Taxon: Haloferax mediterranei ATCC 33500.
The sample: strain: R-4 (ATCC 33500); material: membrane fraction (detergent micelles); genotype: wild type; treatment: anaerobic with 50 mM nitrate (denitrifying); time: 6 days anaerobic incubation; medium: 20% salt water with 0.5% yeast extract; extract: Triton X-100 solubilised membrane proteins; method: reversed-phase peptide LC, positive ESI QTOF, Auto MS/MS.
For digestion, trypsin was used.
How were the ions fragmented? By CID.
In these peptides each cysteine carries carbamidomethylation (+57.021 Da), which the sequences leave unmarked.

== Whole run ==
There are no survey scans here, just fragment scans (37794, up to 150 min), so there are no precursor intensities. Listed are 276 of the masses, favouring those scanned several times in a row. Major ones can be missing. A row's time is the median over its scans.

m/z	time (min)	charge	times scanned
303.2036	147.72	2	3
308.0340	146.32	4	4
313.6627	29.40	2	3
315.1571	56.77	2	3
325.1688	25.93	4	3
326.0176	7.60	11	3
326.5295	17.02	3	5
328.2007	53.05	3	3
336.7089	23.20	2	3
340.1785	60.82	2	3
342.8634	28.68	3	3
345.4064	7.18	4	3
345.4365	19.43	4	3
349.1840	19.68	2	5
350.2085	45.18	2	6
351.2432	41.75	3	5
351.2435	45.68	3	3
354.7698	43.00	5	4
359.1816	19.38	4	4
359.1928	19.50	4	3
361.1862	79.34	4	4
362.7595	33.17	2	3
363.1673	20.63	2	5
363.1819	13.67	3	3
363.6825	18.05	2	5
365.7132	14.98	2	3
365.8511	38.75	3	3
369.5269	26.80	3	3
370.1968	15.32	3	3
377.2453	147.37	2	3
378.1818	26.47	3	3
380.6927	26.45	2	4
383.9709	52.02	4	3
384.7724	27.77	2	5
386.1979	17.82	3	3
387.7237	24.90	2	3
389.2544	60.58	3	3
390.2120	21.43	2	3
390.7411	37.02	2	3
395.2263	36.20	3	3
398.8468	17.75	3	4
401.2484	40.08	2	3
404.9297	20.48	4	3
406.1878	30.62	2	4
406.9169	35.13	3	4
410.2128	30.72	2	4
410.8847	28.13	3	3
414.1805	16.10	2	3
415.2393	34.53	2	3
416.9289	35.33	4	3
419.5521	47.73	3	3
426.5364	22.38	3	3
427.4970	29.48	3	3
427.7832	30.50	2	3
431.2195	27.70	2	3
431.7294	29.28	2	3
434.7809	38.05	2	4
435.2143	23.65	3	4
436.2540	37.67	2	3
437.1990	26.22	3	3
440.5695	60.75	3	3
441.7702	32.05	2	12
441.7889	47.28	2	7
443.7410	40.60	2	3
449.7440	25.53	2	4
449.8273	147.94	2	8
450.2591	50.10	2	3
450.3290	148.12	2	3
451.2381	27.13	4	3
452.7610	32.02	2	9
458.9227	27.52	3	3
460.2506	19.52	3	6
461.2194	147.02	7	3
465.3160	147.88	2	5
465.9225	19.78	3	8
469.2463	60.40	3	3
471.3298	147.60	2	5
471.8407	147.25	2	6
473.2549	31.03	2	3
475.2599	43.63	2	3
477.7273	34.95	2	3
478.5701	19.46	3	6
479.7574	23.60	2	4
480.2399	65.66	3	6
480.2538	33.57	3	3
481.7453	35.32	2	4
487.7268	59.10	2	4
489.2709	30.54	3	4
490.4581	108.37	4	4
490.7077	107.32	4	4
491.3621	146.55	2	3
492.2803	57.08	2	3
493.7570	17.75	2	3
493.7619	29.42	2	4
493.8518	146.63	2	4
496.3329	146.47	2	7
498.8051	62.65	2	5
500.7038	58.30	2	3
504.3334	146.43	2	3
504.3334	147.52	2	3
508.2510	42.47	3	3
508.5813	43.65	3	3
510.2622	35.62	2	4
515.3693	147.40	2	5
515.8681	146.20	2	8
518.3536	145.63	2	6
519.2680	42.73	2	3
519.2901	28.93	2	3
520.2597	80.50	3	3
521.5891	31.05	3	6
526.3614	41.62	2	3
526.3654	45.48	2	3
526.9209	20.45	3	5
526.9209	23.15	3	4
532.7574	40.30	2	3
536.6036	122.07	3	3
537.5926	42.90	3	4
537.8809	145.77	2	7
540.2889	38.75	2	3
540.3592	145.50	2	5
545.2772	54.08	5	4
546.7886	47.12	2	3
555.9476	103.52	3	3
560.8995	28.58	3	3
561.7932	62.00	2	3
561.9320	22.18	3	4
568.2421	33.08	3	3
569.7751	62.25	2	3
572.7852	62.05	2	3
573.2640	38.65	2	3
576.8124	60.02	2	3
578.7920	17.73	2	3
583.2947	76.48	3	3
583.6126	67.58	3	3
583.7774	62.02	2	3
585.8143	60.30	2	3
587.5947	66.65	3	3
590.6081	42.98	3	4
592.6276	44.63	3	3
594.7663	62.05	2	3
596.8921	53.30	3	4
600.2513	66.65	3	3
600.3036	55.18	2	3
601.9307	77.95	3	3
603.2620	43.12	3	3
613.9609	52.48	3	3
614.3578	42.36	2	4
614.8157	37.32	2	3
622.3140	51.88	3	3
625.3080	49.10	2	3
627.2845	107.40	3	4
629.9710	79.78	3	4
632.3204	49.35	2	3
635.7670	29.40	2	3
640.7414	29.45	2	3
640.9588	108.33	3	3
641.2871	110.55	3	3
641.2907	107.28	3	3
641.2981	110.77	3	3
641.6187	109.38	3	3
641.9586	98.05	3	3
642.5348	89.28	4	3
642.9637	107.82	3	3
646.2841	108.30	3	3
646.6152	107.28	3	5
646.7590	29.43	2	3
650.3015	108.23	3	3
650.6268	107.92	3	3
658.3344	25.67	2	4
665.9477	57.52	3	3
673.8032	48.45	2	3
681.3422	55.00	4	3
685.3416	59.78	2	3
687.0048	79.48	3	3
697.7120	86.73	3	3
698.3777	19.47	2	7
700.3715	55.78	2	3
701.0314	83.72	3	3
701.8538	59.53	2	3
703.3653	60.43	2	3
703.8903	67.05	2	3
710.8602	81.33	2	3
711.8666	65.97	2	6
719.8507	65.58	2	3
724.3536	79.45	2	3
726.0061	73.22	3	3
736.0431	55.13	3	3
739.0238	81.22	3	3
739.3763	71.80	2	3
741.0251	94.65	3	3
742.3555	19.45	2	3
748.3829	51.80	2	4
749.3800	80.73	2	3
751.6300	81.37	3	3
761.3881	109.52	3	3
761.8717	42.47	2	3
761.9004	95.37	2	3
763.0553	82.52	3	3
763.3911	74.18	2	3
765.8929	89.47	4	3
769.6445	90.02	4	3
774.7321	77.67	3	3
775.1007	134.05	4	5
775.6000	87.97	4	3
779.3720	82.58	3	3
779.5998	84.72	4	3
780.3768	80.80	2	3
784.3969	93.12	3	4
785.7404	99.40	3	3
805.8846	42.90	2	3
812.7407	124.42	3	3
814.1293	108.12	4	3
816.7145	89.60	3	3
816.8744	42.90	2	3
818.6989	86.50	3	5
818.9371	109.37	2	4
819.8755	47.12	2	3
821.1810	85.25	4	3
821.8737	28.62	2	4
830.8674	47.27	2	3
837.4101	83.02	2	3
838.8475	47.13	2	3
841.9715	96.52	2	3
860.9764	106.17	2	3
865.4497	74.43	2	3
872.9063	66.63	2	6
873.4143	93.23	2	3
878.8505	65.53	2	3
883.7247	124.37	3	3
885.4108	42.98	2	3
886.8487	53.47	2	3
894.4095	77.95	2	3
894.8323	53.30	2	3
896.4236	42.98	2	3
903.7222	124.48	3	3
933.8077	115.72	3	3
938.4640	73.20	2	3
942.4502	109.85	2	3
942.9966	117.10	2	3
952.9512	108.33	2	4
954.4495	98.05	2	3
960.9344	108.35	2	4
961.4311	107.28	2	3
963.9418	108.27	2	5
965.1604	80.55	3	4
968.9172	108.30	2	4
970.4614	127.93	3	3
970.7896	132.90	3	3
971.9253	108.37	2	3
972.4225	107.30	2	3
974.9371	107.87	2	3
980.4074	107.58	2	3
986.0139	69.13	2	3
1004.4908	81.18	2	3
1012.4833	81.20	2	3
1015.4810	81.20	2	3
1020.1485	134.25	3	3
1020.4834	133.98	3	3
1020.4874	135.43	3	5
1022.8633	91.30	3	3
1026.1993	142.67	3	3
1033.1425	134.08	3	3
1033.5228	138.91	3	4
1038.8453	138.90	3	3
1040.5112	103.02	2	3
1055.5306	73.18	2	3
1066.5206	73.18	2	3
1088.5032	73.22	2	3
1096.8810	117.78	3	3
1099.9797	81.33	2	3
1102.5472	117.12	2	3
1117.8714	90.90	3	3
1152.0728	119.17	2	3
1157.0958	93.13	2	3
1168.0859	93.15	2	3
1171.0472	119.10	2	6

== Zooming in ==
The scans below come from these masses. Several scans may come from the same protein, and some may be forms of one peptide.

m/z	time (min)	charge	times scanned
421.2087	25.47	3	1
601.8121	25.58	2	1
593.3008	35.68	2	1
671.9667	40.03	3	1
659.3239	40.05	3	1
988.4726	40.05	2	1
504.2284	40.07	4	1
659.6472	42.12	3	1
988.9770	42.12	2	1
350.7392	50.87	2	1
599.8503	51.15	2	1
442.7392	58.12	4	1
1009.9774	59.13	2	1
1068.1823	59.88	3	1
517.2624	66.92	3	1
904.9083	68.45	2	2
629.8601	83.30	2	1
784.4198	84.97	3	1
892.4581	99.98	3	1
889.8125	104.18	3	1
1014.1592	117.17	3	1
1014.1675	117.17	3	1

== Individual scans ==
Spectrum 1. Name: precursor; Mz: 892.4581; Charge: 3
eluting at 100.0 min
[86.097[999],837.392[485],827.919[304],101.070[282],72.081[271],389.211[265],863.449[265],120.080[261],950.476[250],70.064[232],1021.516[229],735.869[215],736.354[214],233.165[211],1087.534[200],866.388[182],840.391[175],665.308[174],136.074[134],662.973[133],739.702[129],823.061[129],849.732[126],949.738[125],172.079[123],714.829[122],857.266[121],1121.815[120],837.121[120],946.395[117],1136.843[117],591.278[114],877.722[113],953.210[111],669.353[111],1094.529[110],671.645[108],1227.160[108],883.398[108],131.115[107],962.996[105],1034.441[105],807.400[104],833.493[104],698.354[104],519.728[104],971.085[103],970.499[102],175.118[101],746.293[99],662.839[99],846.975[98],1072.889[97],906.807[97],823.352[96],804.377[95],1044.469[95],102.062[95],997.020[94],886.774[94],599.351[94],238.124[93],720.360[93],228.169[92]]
Marked peaks:
imm(P)	70.064
imm(L/I)	86.097
imm(Q)	101.070
imm(F)	120.080
a2	233.165
b3	389.211
b11-NH3²⁺	662.839
y7	665.308
b12²⁺	735.869
y8	736.354
b14²⁺	827.919
y9	837.392
b15²⁺	863.449
precursor-NH3³⁺	886.774
y10	950.476
b17²⁺	970.499
b18-H2O²⁺	997.020
y11	1021.516
y21²⁺	1087.534
Interpretation: FIQLLEDHPTFELAALTASESSAGK 0.90

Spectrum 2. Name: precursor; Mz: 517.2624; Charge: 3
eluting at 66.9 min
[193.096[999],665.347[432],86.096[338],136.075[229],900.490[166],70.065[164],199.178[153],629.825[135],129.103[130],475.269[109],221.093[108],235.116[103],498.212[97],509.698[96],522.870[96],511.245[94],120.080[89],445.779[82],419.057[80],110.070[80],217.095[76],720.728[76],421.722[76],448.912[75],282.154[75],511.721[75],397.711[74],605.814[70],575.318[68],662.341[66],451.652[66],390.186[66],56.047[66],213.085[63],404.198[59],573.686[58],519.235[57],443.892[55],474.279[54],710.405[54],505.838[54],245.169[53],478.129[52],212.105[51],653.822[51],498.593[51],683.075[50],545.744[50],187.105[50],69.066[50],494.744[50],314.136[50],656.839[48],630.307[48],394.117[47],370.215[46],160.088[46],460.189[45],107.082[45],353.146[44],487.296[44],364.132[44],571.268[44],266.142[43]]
Marked peaks:
imm(P)	70.065
imm(L/I)	86.096
imm(Y)	136.075
a2	193.096
b2	221.093
y3	474.279
y10²⁺	629.825
y11-NH3²⁺	656.839
y11²⁺	665.347
y7	900.490
Interpretation: GYADDKPLDTWLR 0.90

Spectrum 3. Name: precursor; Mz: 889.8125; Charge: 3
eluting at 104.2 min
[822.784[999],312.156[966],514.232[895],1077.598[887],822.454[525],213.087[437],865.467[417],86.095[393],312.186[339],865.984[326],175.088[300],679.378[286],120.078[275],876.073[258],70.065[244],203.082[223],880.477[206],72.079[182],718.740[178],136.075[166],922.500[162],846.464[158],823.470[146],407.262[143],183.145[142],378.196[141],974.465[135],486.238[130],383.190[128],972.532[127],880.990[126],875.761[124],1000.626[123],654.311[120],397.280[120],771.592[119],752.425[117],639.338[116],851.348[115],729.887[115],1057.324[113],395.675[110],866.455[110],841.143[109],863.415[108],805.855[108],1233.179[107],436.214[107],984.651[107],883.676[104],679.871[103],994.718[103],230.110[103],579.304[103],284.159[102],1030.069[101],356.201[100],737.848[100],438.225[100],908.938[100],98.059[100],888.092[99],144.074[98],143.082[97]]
Marked peaks:
imm(P)	70.065
imm(V)	72.079
imm(L/I)	86.095
a2	175.088
b2	203.082
int(PDV)	312.156
int(APDV)	383.190
a5	486.238
b5	514.232
y13²⁺	752.425
y22³⁺	822.454
y22³⁺ isotope	822.784
y15²⁺	865.467
y17²⁺	972.532
y19²⁺	1077.598
y22²⁺	1233.179
Interpretation: MAPDVPLTIPEINPGHLDLIEVQR 0.60

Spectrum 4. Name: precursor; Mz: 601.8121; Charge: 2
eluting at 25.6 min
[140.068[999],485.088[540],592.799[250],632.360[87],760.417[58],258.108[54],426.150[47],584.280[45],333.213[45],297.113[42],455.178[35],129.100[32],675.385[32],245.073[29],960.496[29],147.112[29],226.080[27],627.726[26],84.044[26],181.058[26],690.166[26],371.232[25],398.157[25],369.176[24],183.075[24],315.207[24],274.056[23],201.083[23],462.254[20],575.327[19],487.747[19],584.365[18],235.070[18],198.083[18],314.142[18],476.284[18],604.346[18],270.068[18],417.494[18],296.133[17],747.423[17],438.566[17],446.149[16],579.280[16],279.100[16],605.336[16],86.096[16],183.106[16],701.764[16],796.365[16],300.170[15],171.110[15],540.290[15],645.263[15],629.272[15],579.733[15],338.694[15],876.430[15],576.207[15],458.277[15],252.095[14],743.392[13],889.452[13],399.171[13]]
Marked peaks:
imm(E-H2O)	84.044
imm(L/I)	86.096
y1	147.112
b2-NH3	226.080
b3-H2O	296.133
b3	314.142
y3-H2O	315.207
y3	333.213
y4	462.254
precursor-H2O²⁺	592.799
y6	632.360
y7-NH3	743.392
y7	760.417
y8	889.452
y9	960.496
Interpretation: QNAEQGIESVK 0.90

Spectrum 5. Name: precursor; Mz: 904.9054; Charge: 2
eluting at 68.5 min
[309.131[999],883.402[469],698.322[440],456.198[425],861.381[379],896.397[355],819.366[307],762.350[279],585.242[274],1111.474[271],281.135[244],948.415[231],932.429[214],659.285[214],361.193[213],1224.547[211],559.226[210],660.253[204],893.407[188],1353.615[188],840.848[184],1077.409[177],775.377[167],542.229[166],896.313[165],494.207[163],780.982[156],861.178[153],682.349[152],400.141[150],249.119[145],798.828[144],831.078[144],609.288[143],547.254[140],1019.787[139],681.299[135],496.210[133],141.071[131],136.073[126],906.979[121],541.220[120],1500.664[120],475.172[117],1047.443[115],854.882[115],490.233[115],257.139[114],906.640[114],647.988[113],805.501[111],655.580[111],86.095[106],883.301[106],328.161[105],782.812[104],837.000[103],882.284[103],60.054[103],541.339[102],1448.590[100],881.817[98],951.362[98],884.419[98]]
Marked peaks:
imm(L/I)	86.095
imm(Y)	136.073
a3	281.135
b3	309.131
y2	361.193
b4	456.198
y3	490.233
y4	547.254
b5	585.242
b6	698.322
y6	762.350
y13²⁺	819.366
y14²⁺	854.882
b7	861.381
precursor-NH3²⁺	896.397
b8	932.429
y8	948.415
b9	1047.443
y9	1111.474
y10	1224.547
y11	1353.615
b13	1448.590
y12	1500.664
Interpretation: (+43.01)-GAHFELYADSQGEWR 0.85

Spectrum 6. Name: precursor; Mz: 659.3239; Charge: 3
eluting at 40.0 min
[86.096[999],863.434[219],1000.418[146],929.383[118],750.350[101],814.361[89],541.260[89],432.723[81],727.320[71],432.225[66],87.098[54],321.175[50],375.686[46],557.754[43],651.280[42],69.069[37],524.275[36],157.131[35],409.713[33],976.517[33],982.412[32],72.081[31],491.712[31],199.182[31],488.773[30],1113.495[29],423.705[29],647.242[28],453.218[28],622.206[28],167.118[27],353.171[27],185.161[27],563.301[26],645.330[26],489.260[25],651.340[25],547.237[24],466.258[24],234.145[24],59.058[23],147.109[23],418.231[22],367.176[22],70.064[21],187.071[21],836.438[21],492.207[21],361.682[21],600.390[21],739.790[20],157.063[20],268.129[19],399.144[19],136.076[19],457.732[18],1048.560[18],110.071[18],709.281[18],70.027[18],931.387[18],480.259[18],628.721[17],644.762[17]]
Marked peaks:
imm(V)	72.081
imm(L/I)	86.096
imm(L/I) isotope	87.098
imm(H)	110.071
imm(Y)	136.076
a2	185.161
int(AD)	187.071
y2	234.145
y3	321.175
b7²⁺	375.686
b8-NH3²⁺	423.705
b8²⁺	432.225
b9-NH3²⁺	480.259
b9²⁺	488.773
y10-H2O²⁺	491.712
y10-NH3²⁺	492.207
b10²⁺	524.275
y5	541.260
y7	727.320
b7	750.350
y8	814.361
b8	863.434
y9	929.383
b9	976.517
y10-H2O	982.412
y10	1000.418
y11	1113.495
Interpretation: LVHDNGNIIADSGEGYSSK 0.90

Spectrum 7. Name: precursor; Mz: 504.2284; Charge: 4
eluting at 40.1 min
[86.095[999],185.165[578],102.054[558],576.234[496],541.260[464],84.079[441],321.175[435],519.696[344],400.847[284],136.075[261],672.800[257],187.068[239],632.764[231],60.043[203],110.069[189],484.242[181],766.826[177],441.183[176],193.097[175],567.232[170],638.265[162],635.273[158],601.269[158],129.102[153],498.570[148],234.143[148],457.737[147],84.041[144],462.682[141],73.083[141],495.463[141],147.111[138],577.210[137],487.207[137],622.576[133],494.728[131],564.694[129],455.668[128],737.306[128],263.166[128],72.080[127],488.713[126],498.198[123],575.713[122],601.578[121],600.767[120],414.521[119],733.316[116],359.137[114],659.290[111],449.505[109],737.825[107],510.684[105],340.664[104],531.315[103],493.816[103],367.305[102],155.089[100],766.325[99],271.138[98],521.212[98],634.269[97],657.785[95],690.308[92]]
Against scan 6, this peptide measures about 37.93 Da heavier. Recurring here: scan 6's y2, y3 and y5.
Marked peaks:
imm(S)	60.043
imm(V)	72.080
imm(L/I)	86.095
imm(E)	102.054
imm(H)	110.069
y1-H2O	129.102
imm(Y)	136.075
y1	147.111
a2	185.165
y2	234.143
y5²⁺	271.138
y3	321.175
y4	484.242
y10-H2O²⁺	510.684
y10²⁺	519.696
y5	541.260
y11-H2O²⁺	567.232
y11²⁺	576.234
b11²⁺	600.767
b11²⁺ isotope	601.269
y12²⁺	632.764
y18³⁺	634.269
b12-H2O²⁺	635.273
b13²⁺	672.800
b7-NH3	733.316
b14²⁺	737.306
y15-H2O²⁺	766.325
y15-NH3²⁺	766.826
Interpretation: LVHDNGNIIADSGEGYSSK and a calcium ion in place of two protons (+37.947 Da), position not fixed by the fragments 0.90

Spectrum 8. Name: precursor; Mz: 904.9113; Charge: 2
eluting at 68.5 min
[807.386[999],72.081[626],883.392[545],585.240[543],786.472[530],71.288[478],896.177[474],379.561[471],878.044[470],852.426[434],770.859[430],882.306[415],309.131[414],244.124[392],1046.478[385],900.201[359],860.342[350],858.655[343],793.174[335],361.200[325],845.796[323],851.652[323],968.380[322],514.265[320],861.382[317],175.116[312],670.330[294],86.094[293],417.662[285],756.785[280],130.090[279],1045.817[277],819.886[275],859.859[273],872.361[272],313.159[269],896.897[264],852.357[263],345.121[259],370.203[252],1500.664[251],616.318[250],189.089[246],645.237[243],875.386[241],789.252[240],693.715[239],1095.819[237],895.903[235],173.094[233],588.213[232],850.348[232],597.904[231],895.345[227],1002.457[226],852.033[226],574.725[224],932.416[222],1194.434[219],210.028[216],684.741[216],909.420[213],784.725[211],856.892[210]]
The same neutral mass and time as scan 5, whose b3, b5, b7, b8, y2 and y12 recur. So this is probably the same peptide, although on its own this scan gives no match.
Marked peaks: no assignments
Interpretation: no peptide assigned

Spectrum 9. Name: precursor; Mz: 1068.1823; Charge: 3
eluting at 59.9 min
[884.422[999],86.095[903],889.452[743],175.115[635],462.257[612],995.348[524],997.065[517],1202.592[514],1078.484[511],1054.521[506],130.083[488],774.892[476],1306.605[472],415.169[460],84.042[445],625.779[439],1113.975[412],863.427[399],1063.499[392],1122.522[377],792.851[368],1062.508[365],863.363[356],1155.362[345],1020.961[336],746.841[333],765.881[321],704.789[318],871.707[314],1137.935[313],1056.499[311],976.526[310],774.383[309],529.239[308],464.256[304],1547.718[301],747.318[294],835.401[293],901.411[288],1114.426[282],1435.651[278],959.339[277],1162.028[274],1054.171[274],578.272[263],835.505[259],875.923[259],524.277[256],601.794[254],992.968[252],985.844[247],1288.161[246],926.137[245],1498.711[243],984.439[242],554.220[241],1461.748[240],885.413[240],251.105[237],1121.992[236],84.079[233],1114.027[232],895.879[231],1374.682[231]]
Marked peaks: no assignments
Interpretation: not identified

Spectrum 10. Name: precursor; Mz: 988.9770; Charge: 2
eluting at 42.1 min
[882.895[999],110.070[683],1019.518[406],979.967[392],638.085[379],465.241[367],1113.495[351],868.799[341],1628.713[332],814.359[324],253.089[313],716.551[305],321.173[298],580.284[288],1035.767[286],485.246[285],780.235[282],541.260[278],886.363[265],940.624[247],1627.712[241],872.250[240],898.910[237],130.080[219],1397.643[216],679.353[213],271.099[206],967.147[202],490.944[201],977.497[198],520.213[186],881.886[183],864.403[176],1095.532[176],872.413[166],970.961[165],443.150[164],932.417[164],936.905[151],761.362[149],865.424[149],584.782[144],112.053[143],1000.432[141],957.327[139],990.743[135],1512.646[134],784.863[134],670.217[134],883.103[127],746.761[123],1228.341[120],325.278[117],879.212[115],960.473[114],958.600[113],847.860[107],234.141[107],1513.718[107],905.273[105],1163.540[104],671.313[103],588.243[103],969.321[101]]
Compared with scan 6, the neutral mass is about 0.99 Da heavier. Shared peaks include that scan's y2, y3, y5, y8, y10 and y11. Moved by the same mass: scan 6's b9 to 977.497.
Marked peaks:
imm(H)	110.070
y2	234.141
y3	321.173
b4	465.241
y5	541.260
b5	580.284
y8	814.359
y17²⁺	882.895
y18²⁺	932.417
b9-NH3	960.473
b9	977.497
precursor-H2O²⁺	979.967
y10	1000.432
y11	1113.495
y14	1397.643
y16	1627.712
y16 isotope	1628.713
Interpretation: LVHDN(+0.98)GNIIADSGEGYSSK 0.85

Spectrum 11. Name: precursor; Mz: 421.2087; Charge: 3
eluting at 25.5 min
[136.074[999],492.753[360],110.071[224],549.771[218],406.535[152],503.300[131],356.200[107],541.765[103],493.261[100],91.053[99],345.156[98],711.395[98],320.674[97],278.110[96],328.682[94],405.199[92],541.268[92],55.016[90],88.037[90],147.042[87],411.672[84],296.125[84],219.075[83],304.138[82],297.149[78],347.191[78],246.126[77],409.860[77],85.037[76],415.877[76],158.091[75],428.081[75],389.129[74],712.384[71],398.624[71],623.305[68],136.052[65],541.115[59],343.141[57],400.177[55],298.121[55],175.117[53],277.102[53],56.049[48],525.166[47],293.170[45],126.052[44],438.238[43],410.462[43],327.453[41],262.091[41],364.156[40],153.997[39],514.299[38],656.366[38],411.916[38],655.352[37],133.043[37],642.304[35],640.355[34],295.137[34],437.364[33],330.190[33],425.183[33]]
Marked peaks:
imm(H)	110.071
imm(C(cam))	133.043
imm(Y)	136.074
y1-NH3	158.091
y1	175.117
b2	278.110
y5²⁺	320.674
int(CLA)	345.156
y6-H2O²⁺	347.191
y6²⁺	356.200
y8²⁺	492.753
y4	503.300
y9-NH3²⁺	541.268
y9-NH3²⁺ isotope	541.765
y9²⁺	549.771
y5	640.355
y6	711.395
Interpretation: YNCLAHNTIR 0.99

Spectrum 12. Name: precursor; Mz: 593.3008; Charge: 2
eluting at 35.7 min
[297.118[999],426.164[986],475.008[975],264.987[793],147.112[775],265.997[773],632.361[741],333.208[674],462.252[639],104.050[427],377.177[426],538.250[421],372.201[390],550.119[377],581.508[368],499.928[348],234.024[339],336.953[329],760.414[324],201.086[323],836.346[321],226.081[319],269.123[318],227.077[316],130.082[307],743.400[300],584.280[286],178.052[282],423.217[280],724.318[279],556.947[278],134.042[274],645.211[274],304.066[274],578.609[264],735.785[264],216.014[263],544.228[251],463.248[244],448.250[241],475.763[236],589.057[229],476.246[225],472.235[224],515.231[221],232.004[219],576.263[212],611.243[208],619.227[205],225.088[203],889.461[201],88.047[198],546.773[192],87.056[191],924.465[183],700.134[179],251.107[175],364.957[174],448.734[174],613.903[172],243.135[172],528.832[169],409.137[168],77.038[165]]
Compared with scan 4, the neutral mass is about 17.02 Da lighter. Recurring here: scan 4's y1, y3, y4, y6, y7 and y8. Shifted by that mass: that scan's b3 to 297.118.
Marked peaks:
imm(N)	87.056
y1	147.112
b2	226.081
a3	269.123
b3	297.118
y3	333.208
y7-NH3²⁺	372.201
b4-NH3	409.137
b4	426.164
y4	462.252
y9-NH3²⁺	472.235
precursor-H2O²⁺	584.280
b6	611.243
y6	632.361
b7	724.318
y7-NH3	743.400
y7	760.414
b8-NH3	836.346
y8	889.461
Interpretation: (-17.03)-QNAEQGIESVK 0.90

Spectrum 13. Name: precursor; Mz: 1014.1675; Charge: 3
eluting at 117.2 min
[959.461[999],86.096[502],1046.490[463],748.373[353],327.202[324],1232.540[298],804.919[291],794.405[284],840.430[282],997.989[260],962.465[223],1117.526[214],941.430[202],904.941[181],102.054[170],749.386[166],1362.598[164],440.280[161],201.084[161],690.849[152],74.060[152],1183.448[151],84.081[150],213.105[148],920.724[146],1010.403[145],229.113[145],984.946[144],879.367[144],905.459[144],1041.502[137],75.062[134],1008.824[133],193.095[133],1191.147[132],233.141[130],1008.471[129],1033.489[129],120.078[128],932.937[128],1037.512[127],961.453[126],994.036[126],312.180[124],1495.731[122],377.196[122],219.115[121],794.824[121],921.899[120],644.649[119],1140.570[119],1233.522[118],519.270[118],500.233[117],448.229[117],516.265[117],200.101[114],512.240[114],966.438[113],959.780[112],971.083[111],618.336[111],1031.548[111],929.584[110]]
Marked peaks:
imm(T)	74.060
imm(L/I)	86.096
imm(E)	102.054
imm(F)	120.078
y3	377.196
y4	448.229
y5	519.270
y6	618.336
b13²⁺	690.849
b14²⁺	748.373
b15²⁺	804.919
b16²⁺	840.430
b17²⁺	904.941
y9	959.461
b18²⁺	962.465
b19²⁺	997.989
precursor-NH3³⁺	1008.471
b20²⁺	1041.502
y10	1046.490
y11	1117.526
y12	1232.540
b14	1495.731
Interpretation: IPTLDGHLESVFADLAEDASPEDVAAAMR 0.90

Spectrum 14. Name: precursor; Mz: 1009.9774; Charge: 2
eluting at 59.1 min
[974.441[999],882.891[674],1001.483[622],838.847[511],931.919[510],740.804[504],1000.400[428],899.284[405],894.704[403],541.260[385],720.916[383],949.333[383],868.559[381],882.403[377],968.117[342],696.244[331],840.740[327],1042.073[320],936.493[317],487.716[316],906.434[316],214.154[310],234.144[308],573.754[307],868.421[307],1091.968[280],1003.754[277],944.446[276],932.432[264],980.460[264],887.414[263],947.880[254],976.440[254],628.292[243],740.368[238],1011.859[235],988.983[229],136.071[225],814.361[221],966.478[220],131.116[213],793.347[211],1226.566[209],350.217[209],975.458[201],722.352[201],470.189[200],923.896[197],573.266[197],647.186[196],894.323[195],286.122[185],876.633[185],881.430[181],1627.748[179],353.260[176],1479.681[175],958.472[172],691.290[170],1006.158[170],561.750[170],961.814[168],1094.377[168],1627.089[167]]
Marked peaks: no assignments
Interpretation: no peptide assigned

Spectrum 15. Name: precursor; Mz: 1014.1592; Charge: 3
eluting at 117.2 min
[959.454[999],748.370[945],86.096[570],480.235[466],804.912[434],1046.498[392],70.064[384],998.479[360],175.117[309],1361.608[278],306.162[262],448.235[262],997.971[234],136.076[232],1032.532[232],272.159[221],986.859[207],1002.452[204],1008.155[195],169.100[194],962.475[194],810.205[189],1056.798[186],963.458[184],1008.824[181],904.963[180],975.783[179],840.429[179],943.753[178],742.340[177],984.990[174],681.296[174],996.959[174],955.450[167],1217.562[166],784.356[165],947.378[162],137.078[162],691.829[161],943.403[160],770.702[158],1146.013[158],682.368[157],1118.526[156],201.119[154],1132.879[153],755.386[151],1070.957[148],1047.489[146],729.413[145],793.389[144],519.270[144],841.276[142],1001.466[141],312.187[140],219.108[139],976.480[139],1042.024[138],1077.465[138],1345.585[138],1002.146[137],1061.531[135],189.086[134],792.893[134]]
Same precursor as scan 13 and at about the same time. Recurring here: that scan's b15²⁺, b16²⁺, b18²⁺, b19²⁺, y4, y5, y9 and y10.
Marked peaks:
imm(P)	70.064
imm(L/I)	86.096
y1	175.117
y2	306.162
b3	312.187
y4	448.235
y9²⁺	480.235
y5	519.270
y13²⁺	681.296
b14²⁺	748.370
b15²⁺	804.912
b16²⁺	840.429
b17²⁺	904.963
y9	959.454
b18²⁺	962.475
b19²⁺	997.971
b19²⁺ isotope	998.479
precursor-H2O³⁺	1008.155
y10	1046.498
y13	1361.608
Interpretation: IPTLDGHLESVFADLAEDASPEDVAAAMR 0.90

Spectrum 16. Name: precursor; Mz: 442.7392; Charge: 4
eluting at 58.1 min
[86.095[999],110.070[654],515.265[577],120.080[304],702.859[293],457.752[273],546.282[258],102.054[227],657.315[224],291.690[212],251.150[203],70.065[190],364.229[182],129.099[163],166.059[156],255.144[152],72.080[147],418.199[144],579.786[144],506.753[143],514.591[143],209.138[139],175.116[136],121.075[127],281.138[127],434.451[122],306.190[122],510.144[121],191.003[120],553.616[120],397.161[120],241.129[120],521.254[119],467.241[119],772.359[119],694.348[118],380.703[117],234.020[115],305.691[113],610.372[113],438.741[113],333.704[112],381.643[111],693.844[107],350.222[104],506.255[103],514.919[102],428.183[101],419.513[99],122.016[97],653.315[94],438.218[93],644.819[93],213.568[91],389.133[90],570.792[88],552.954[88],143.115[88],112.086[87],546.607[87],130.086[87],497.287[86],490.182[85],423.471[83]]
Marked peaks:
imm(P)	70.065
imm(V)	72.080
imm(L/I)	86.095
imm(E)	102.054
imm(H)	110.070
imm(R-NH3)	112.086
imm(F)	120.080
y1	175.116
int(IH)	251.150
y2-NH3	255.144
b5²⁺	305.691
b3	364.229
y7²⁺	457.752
y4	497.287
y8-H2O²⁺	506.255
y8-NH3²⁺	506.753
y12³⁺	514.591
y8²⁺	515.265
y9-H2O²⁺	570.792
y9²⁺	579.786
b5	610.372
y10-NH3²⁺	644.819
y10²⁺	653.315
y11-H2O²⁺	693.844
y11-NH3²⁺	694.348
y11²⁺	702.859
Interpretation: LIHVFEDNFRPQPR 0.99

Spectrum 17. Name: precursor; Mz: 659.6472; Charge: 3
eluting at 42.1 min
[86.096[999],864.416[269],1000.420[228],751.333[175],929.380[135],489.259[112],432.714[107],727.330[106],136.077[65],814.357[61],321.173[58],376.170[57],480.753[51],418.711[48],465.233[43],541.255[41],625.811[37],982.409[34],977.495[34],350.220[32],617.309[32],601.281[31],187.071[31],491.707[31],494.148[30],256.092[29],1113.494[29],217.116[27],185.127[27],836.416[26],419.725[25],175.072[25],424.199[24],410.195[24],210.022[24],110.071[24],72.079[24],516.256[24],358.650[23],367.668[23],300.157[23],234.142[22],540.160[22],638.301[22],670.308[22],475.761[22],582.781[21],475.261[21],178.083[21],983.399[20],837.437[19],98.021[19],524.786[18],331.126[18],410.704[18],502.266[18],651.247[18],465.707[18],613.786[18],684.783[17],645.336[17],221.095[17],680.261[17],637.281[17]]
The same neutral mass as scan 10, in a different charge state and at about the same time. Shared peaks include scan 10's b9, y2, y3, y5, y8, y10 and y11.
Marked peaks:
imm(V)	72.079
imm(L/I)	86.096
imm(H)	110.071
imm(Y)	136.077
int(SS)	175.072
int(IA)	185.127
int(AD)	187.071
y2-NH3	217.116
y2	234.142
y3	321.173
int(ADSG)	331.126
b3	350.220
b7²⁺	376.170
b8-NH3²⁺	424.199
b8²⁺	432.714
b9²⁺	489.259
y10-H2O²⁺	491.707
b10-NH3²⁺	516.256
y5	541.255
y12²⁺	613.786
b12²⁺	625.811
b6	637.281
y6	670.308
y7	727.330
b7	751.333
y8	814.357
a8	836.416
b8	864.416
y9	929.380
b9	977.495
y10-H2O	982.409
y10-NH3	983.399
y10	1000.420
y11	1113.494
Interpretation: LVHDN(+0.98)GNIIADSGEGYSSK 0.85; LVHDNGN(+0.98)IIADSGEGYSSK 0.05
The doubt is over which residue is modified.

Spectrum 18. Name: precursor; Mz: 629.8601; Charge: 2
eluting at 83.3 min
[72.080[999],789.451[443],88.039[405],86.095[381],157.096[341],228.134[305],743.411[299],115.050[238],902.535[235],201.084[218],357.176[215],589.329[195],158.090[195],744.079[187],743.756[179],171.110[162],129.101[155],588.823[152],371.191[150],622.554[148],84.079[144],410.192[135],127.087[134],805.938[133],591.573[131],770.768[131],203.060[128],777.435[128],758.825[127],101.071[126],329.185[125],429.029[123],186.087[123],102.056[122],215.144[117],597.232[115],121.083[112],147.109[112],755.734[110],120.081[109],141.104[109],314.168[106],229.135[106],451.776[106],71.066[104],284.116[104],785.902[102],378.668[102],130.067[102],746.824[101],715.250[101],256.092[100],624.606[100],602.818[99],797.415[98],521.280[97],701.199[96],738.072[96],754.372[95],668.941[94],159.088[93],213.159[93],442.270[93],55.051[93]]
Marked peaks:
imm(V)	72.080
imm(L/I)	86.095
a2	129.101
b2	157.096
b3	228.134
int(AEL)	314.168
b4	357.176
int(GAEL)	371.191
y8²⁺	451.776
y7	789.451
y8	902.535
Interpretation: VGAELGLVEMIK 0.90

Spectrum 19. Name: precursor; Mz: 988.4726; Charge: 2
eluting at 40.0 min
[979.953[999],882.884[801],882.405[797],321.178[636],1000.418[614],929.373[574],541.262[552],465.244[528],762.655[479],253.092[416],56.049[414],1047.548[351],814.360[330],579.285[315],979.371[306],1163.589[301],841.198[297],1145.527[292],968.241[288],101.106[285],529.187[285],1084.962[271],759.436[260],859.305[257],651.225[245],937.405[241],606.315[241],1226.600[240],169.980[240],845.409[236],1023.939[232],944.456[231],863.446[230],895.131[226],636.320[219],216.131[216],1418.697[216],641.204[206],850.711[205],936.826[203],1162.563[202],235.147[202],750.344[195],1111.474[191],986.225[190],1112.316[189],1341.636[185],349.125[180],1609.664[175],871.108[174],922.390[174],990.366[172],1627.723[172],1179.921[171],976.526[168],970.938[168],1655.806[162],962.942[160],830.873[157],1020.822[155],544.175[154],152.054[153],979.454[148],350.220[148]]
The same neutral mass as scan 6, in a different charge state and at about the same time. Shared peaks include scan 6's b7, b8, b9, y3, y5, y8, y9 and y10.
Marked peaks:
imm(K)	101.106
y2-H2O	216.131
int(HD)	253.092
y3	321.178
b3	350.220
b4	465.244
y5	541.262
b5	579.285
b6	636.320
b7	750.344
y8	814.360
b8	863.446
y17²⁺	882.405
y9	929.373
b9	976.526
precursor-H2O²⁺	979.454
precursor-NH3²⁺	979.953
y10	1000.418
b10	1047.548
b11	1162.563
y12	1226.600
Interpretation: LVHDNGNIIADSGEGYSSK 0.99

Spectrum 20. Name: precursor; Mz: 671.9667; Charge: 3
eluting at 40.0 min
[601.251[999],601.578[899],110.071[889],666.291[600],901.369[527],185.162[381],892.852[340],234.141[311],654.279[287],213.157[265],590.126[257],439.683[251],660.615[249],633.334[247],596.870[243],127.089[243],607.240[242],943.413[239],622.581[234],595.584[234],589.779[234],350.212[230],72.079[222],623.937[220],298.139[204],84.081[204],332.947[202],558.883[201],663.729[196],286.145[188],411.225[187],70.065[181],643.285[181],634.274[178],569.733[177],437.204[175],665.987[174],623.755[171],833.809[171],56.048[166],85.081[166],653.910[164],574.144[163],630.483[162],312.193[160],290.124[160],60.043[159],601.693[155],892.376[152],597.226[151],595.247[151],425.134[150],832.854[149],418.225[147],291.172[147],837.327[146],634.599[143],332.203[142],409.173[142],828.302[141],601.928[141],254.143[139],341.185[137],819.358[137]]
Marked peaks: no assignments
Interpretation: unidentified

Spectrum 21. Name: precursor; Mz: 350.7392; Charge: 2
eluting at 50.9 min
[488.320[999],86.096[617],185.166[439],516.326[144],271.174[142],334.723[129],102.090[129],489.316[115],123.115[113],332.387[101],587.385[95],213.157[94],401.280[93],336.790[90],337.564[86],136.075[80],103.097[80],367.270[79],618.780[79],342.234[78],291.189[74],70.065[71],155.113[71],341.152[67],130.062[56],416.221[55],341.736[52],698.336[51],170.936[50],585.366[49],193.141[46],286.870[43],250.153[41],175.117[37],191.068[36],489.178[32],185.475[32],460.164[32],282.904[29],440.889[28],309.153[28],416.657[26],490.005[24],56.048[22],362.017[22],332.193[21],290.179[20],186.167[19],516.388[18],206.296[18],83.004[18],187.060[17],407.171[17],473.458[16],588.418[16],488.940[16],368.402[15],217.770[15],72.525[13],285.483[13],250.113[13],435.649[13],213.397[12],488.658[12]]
Marked peaks: no assignments
Interpretation: no confident match

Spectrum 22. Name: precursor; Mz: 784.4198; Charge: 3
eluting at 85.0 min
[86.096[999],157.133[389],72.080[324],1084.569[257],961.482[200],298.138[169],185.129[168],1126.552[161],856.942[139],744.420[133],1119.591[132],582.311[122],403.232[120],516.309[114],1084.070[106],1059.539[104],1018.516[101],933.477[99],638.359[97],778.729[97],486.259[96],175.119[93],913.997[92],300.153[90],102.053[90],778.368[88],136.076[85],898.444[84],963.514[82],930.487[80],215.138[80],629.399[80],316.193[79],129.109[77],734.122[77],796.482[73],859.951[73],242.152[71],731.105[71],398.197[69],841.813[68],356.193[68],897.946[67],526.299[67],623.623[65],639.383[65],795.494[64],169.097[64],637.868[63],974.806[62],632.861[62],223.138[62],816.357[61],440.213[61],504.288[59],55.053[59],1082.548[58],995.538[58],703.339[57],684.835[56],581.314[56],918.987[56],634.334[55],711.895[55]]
Marked peaks:
imm(V)	72.080
imm(L/I)	86.096
a2	157.133
y1	175.119
b2	185.129
int(TI)	215.138
b3	242.152
y3	403.232
b10²⁺	504.288
y4	516.309
b6	526.299
b12-H2O²⁺	581.314
y5	629.399
b13-H2O²⁺	637.868
b13-NH3²⁺	638.359
b7	639.383
y6	744.420
b8	795.494
y15²⁺	856.942
y8	930.487
y9	1059.539
y20²⁺	1084.070
y20²⁺ isotope	1084.569
y21²⁺	1119.591
Interpretation: IAGGQVLRPDATIEDADILIDR 0.99

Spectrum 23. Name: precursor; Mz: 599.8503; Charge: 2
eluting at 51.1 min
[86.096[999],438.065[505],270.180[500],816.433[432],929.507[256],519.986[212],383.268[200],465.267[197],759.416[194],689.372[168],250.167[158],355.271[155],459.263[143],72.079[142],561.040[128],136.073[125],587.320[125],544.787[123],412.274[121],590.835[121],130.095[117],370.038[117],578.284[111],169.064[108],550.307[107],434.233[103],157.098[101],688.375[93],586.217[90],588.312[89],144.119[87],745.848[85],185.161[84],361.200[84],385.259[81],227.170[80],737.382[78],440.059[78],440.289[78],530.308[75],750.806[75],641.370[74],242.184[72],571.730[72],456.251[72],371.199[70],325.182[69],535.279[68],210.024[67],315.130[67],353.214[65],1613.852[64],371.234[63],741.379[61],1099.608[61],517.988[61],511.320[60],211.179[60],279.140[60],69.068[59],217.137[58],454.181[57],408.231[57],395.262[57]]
Marked peaks:
imm(V)	72.079
imm(L/I)	86.096
b2	157.098
a3	242.184
b3	270.180
a4	355.271
y8-H2O²⁺	371.199
b4	383.268
b5	440.289
y10-H2O²⁺	456.251
y4	459.263
y10²⁺	465.267
b6	511.320
y5	530.308
y12²⁺	550.307
y6	587.320
precursor-H2O²⁺	590.835
y7	688.375
y8	759.416
y9	816.433
y10	929.507
y12	1099.608
Interpretation: VGILGATGAVGQR 0.99

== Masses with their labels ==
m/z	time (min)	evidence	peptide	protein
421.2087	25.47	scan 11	YNCLAHNTIR	asd
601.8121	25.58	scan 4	QNAEQGIESVK	DUF1508 domain-containing protein (I3R8M6)
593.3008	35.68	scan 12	(-17.03)-QNAEQGIESVK	DUF1508 domain-containing protein (I3R8M6)
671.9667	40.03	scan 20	unknown	-
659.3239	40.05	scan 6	LVHDNGNIIADSGEGYSSK	DUF1508 domain-containing protein (I3R8M6)
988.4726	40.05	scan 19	LVHDNGNIIADSGEGYSSK	DUF1508 domain-containing protein (I3R8M6)
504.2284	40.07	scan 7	LVHDNGNIIADSGEGYSSK with a calcium ion in place of two protons (+37.947 Da) (unlocalised)	DUF1508 domain-containing protein (I3R8M6)
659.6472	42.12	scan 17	LVHDN(+0.98)GNIIADSGEGYSSK (site uncertain)	DUF1508 domain-containing protein (I3R8M6)
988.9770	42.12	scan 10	LVHDN(+0.98)GNIIADSGEGYSSK	DUF1508 domain-containing protein (I3R8M6)
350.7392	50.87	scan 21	unknown	-
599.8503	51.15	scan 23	VGILGATGAVGQR	asd
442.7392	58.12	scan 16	LIHVFEDNFRPQPR	asd
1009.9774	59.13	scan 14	unknown	-
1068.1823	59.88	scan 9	unknown	-
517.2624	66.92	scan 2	GYADDKPLDTWLR	ssnA
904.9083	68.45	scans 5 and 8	(+43.01)-GAHFELYADSQGEWR	DUF1508 domain-containing protein (I3R8M6)
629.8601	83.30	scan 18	VGAELGLVEMIK	ssnA
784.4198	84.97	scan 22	IAGGQVLRPDATIEDADILIDR	ssnA
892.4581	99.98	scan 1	FIQLLEDHPTFELAALTASESSAGK	asd
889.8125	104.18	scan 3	MAPDVPLTIPEINPGHLDLIEVQR (uncertain)	asd, if the peptide is right
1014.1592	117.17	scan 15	IPTLDGHLESVFADLAEDASPEDVAAAMR	asd
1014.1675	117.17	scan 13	IPTLDGHLESVFADLAEDASPEDVAAAMR	asd

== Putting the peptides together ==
- Scans 1, 11, 13, 15, 16 and 23: 5 peptides of Aspartate-semialdehyde dehydrogenase (asd, I3R7G4). These scans cover residues 5-42, 236-264, 278-291 and 316-325 of its 344 residues. Scan 3 may belong here too.
- Scans 2, 18 and 22: 3 peptides of 5-methylthioadenosine/S-adenosylhomocysteine deaminase (ssnA, I3R0Z8). These scans cover residues 6-27, 72-84 and 101-112 of its 430 residues.
- Scans 4, 5, 6, 7, 10, 12, 17 and 19: 3 peptides of DUF1508 domain-containing protein (HFX_2916, I3R8M6). These scans cover residues 2-16 and 19-48 of its 59 residues.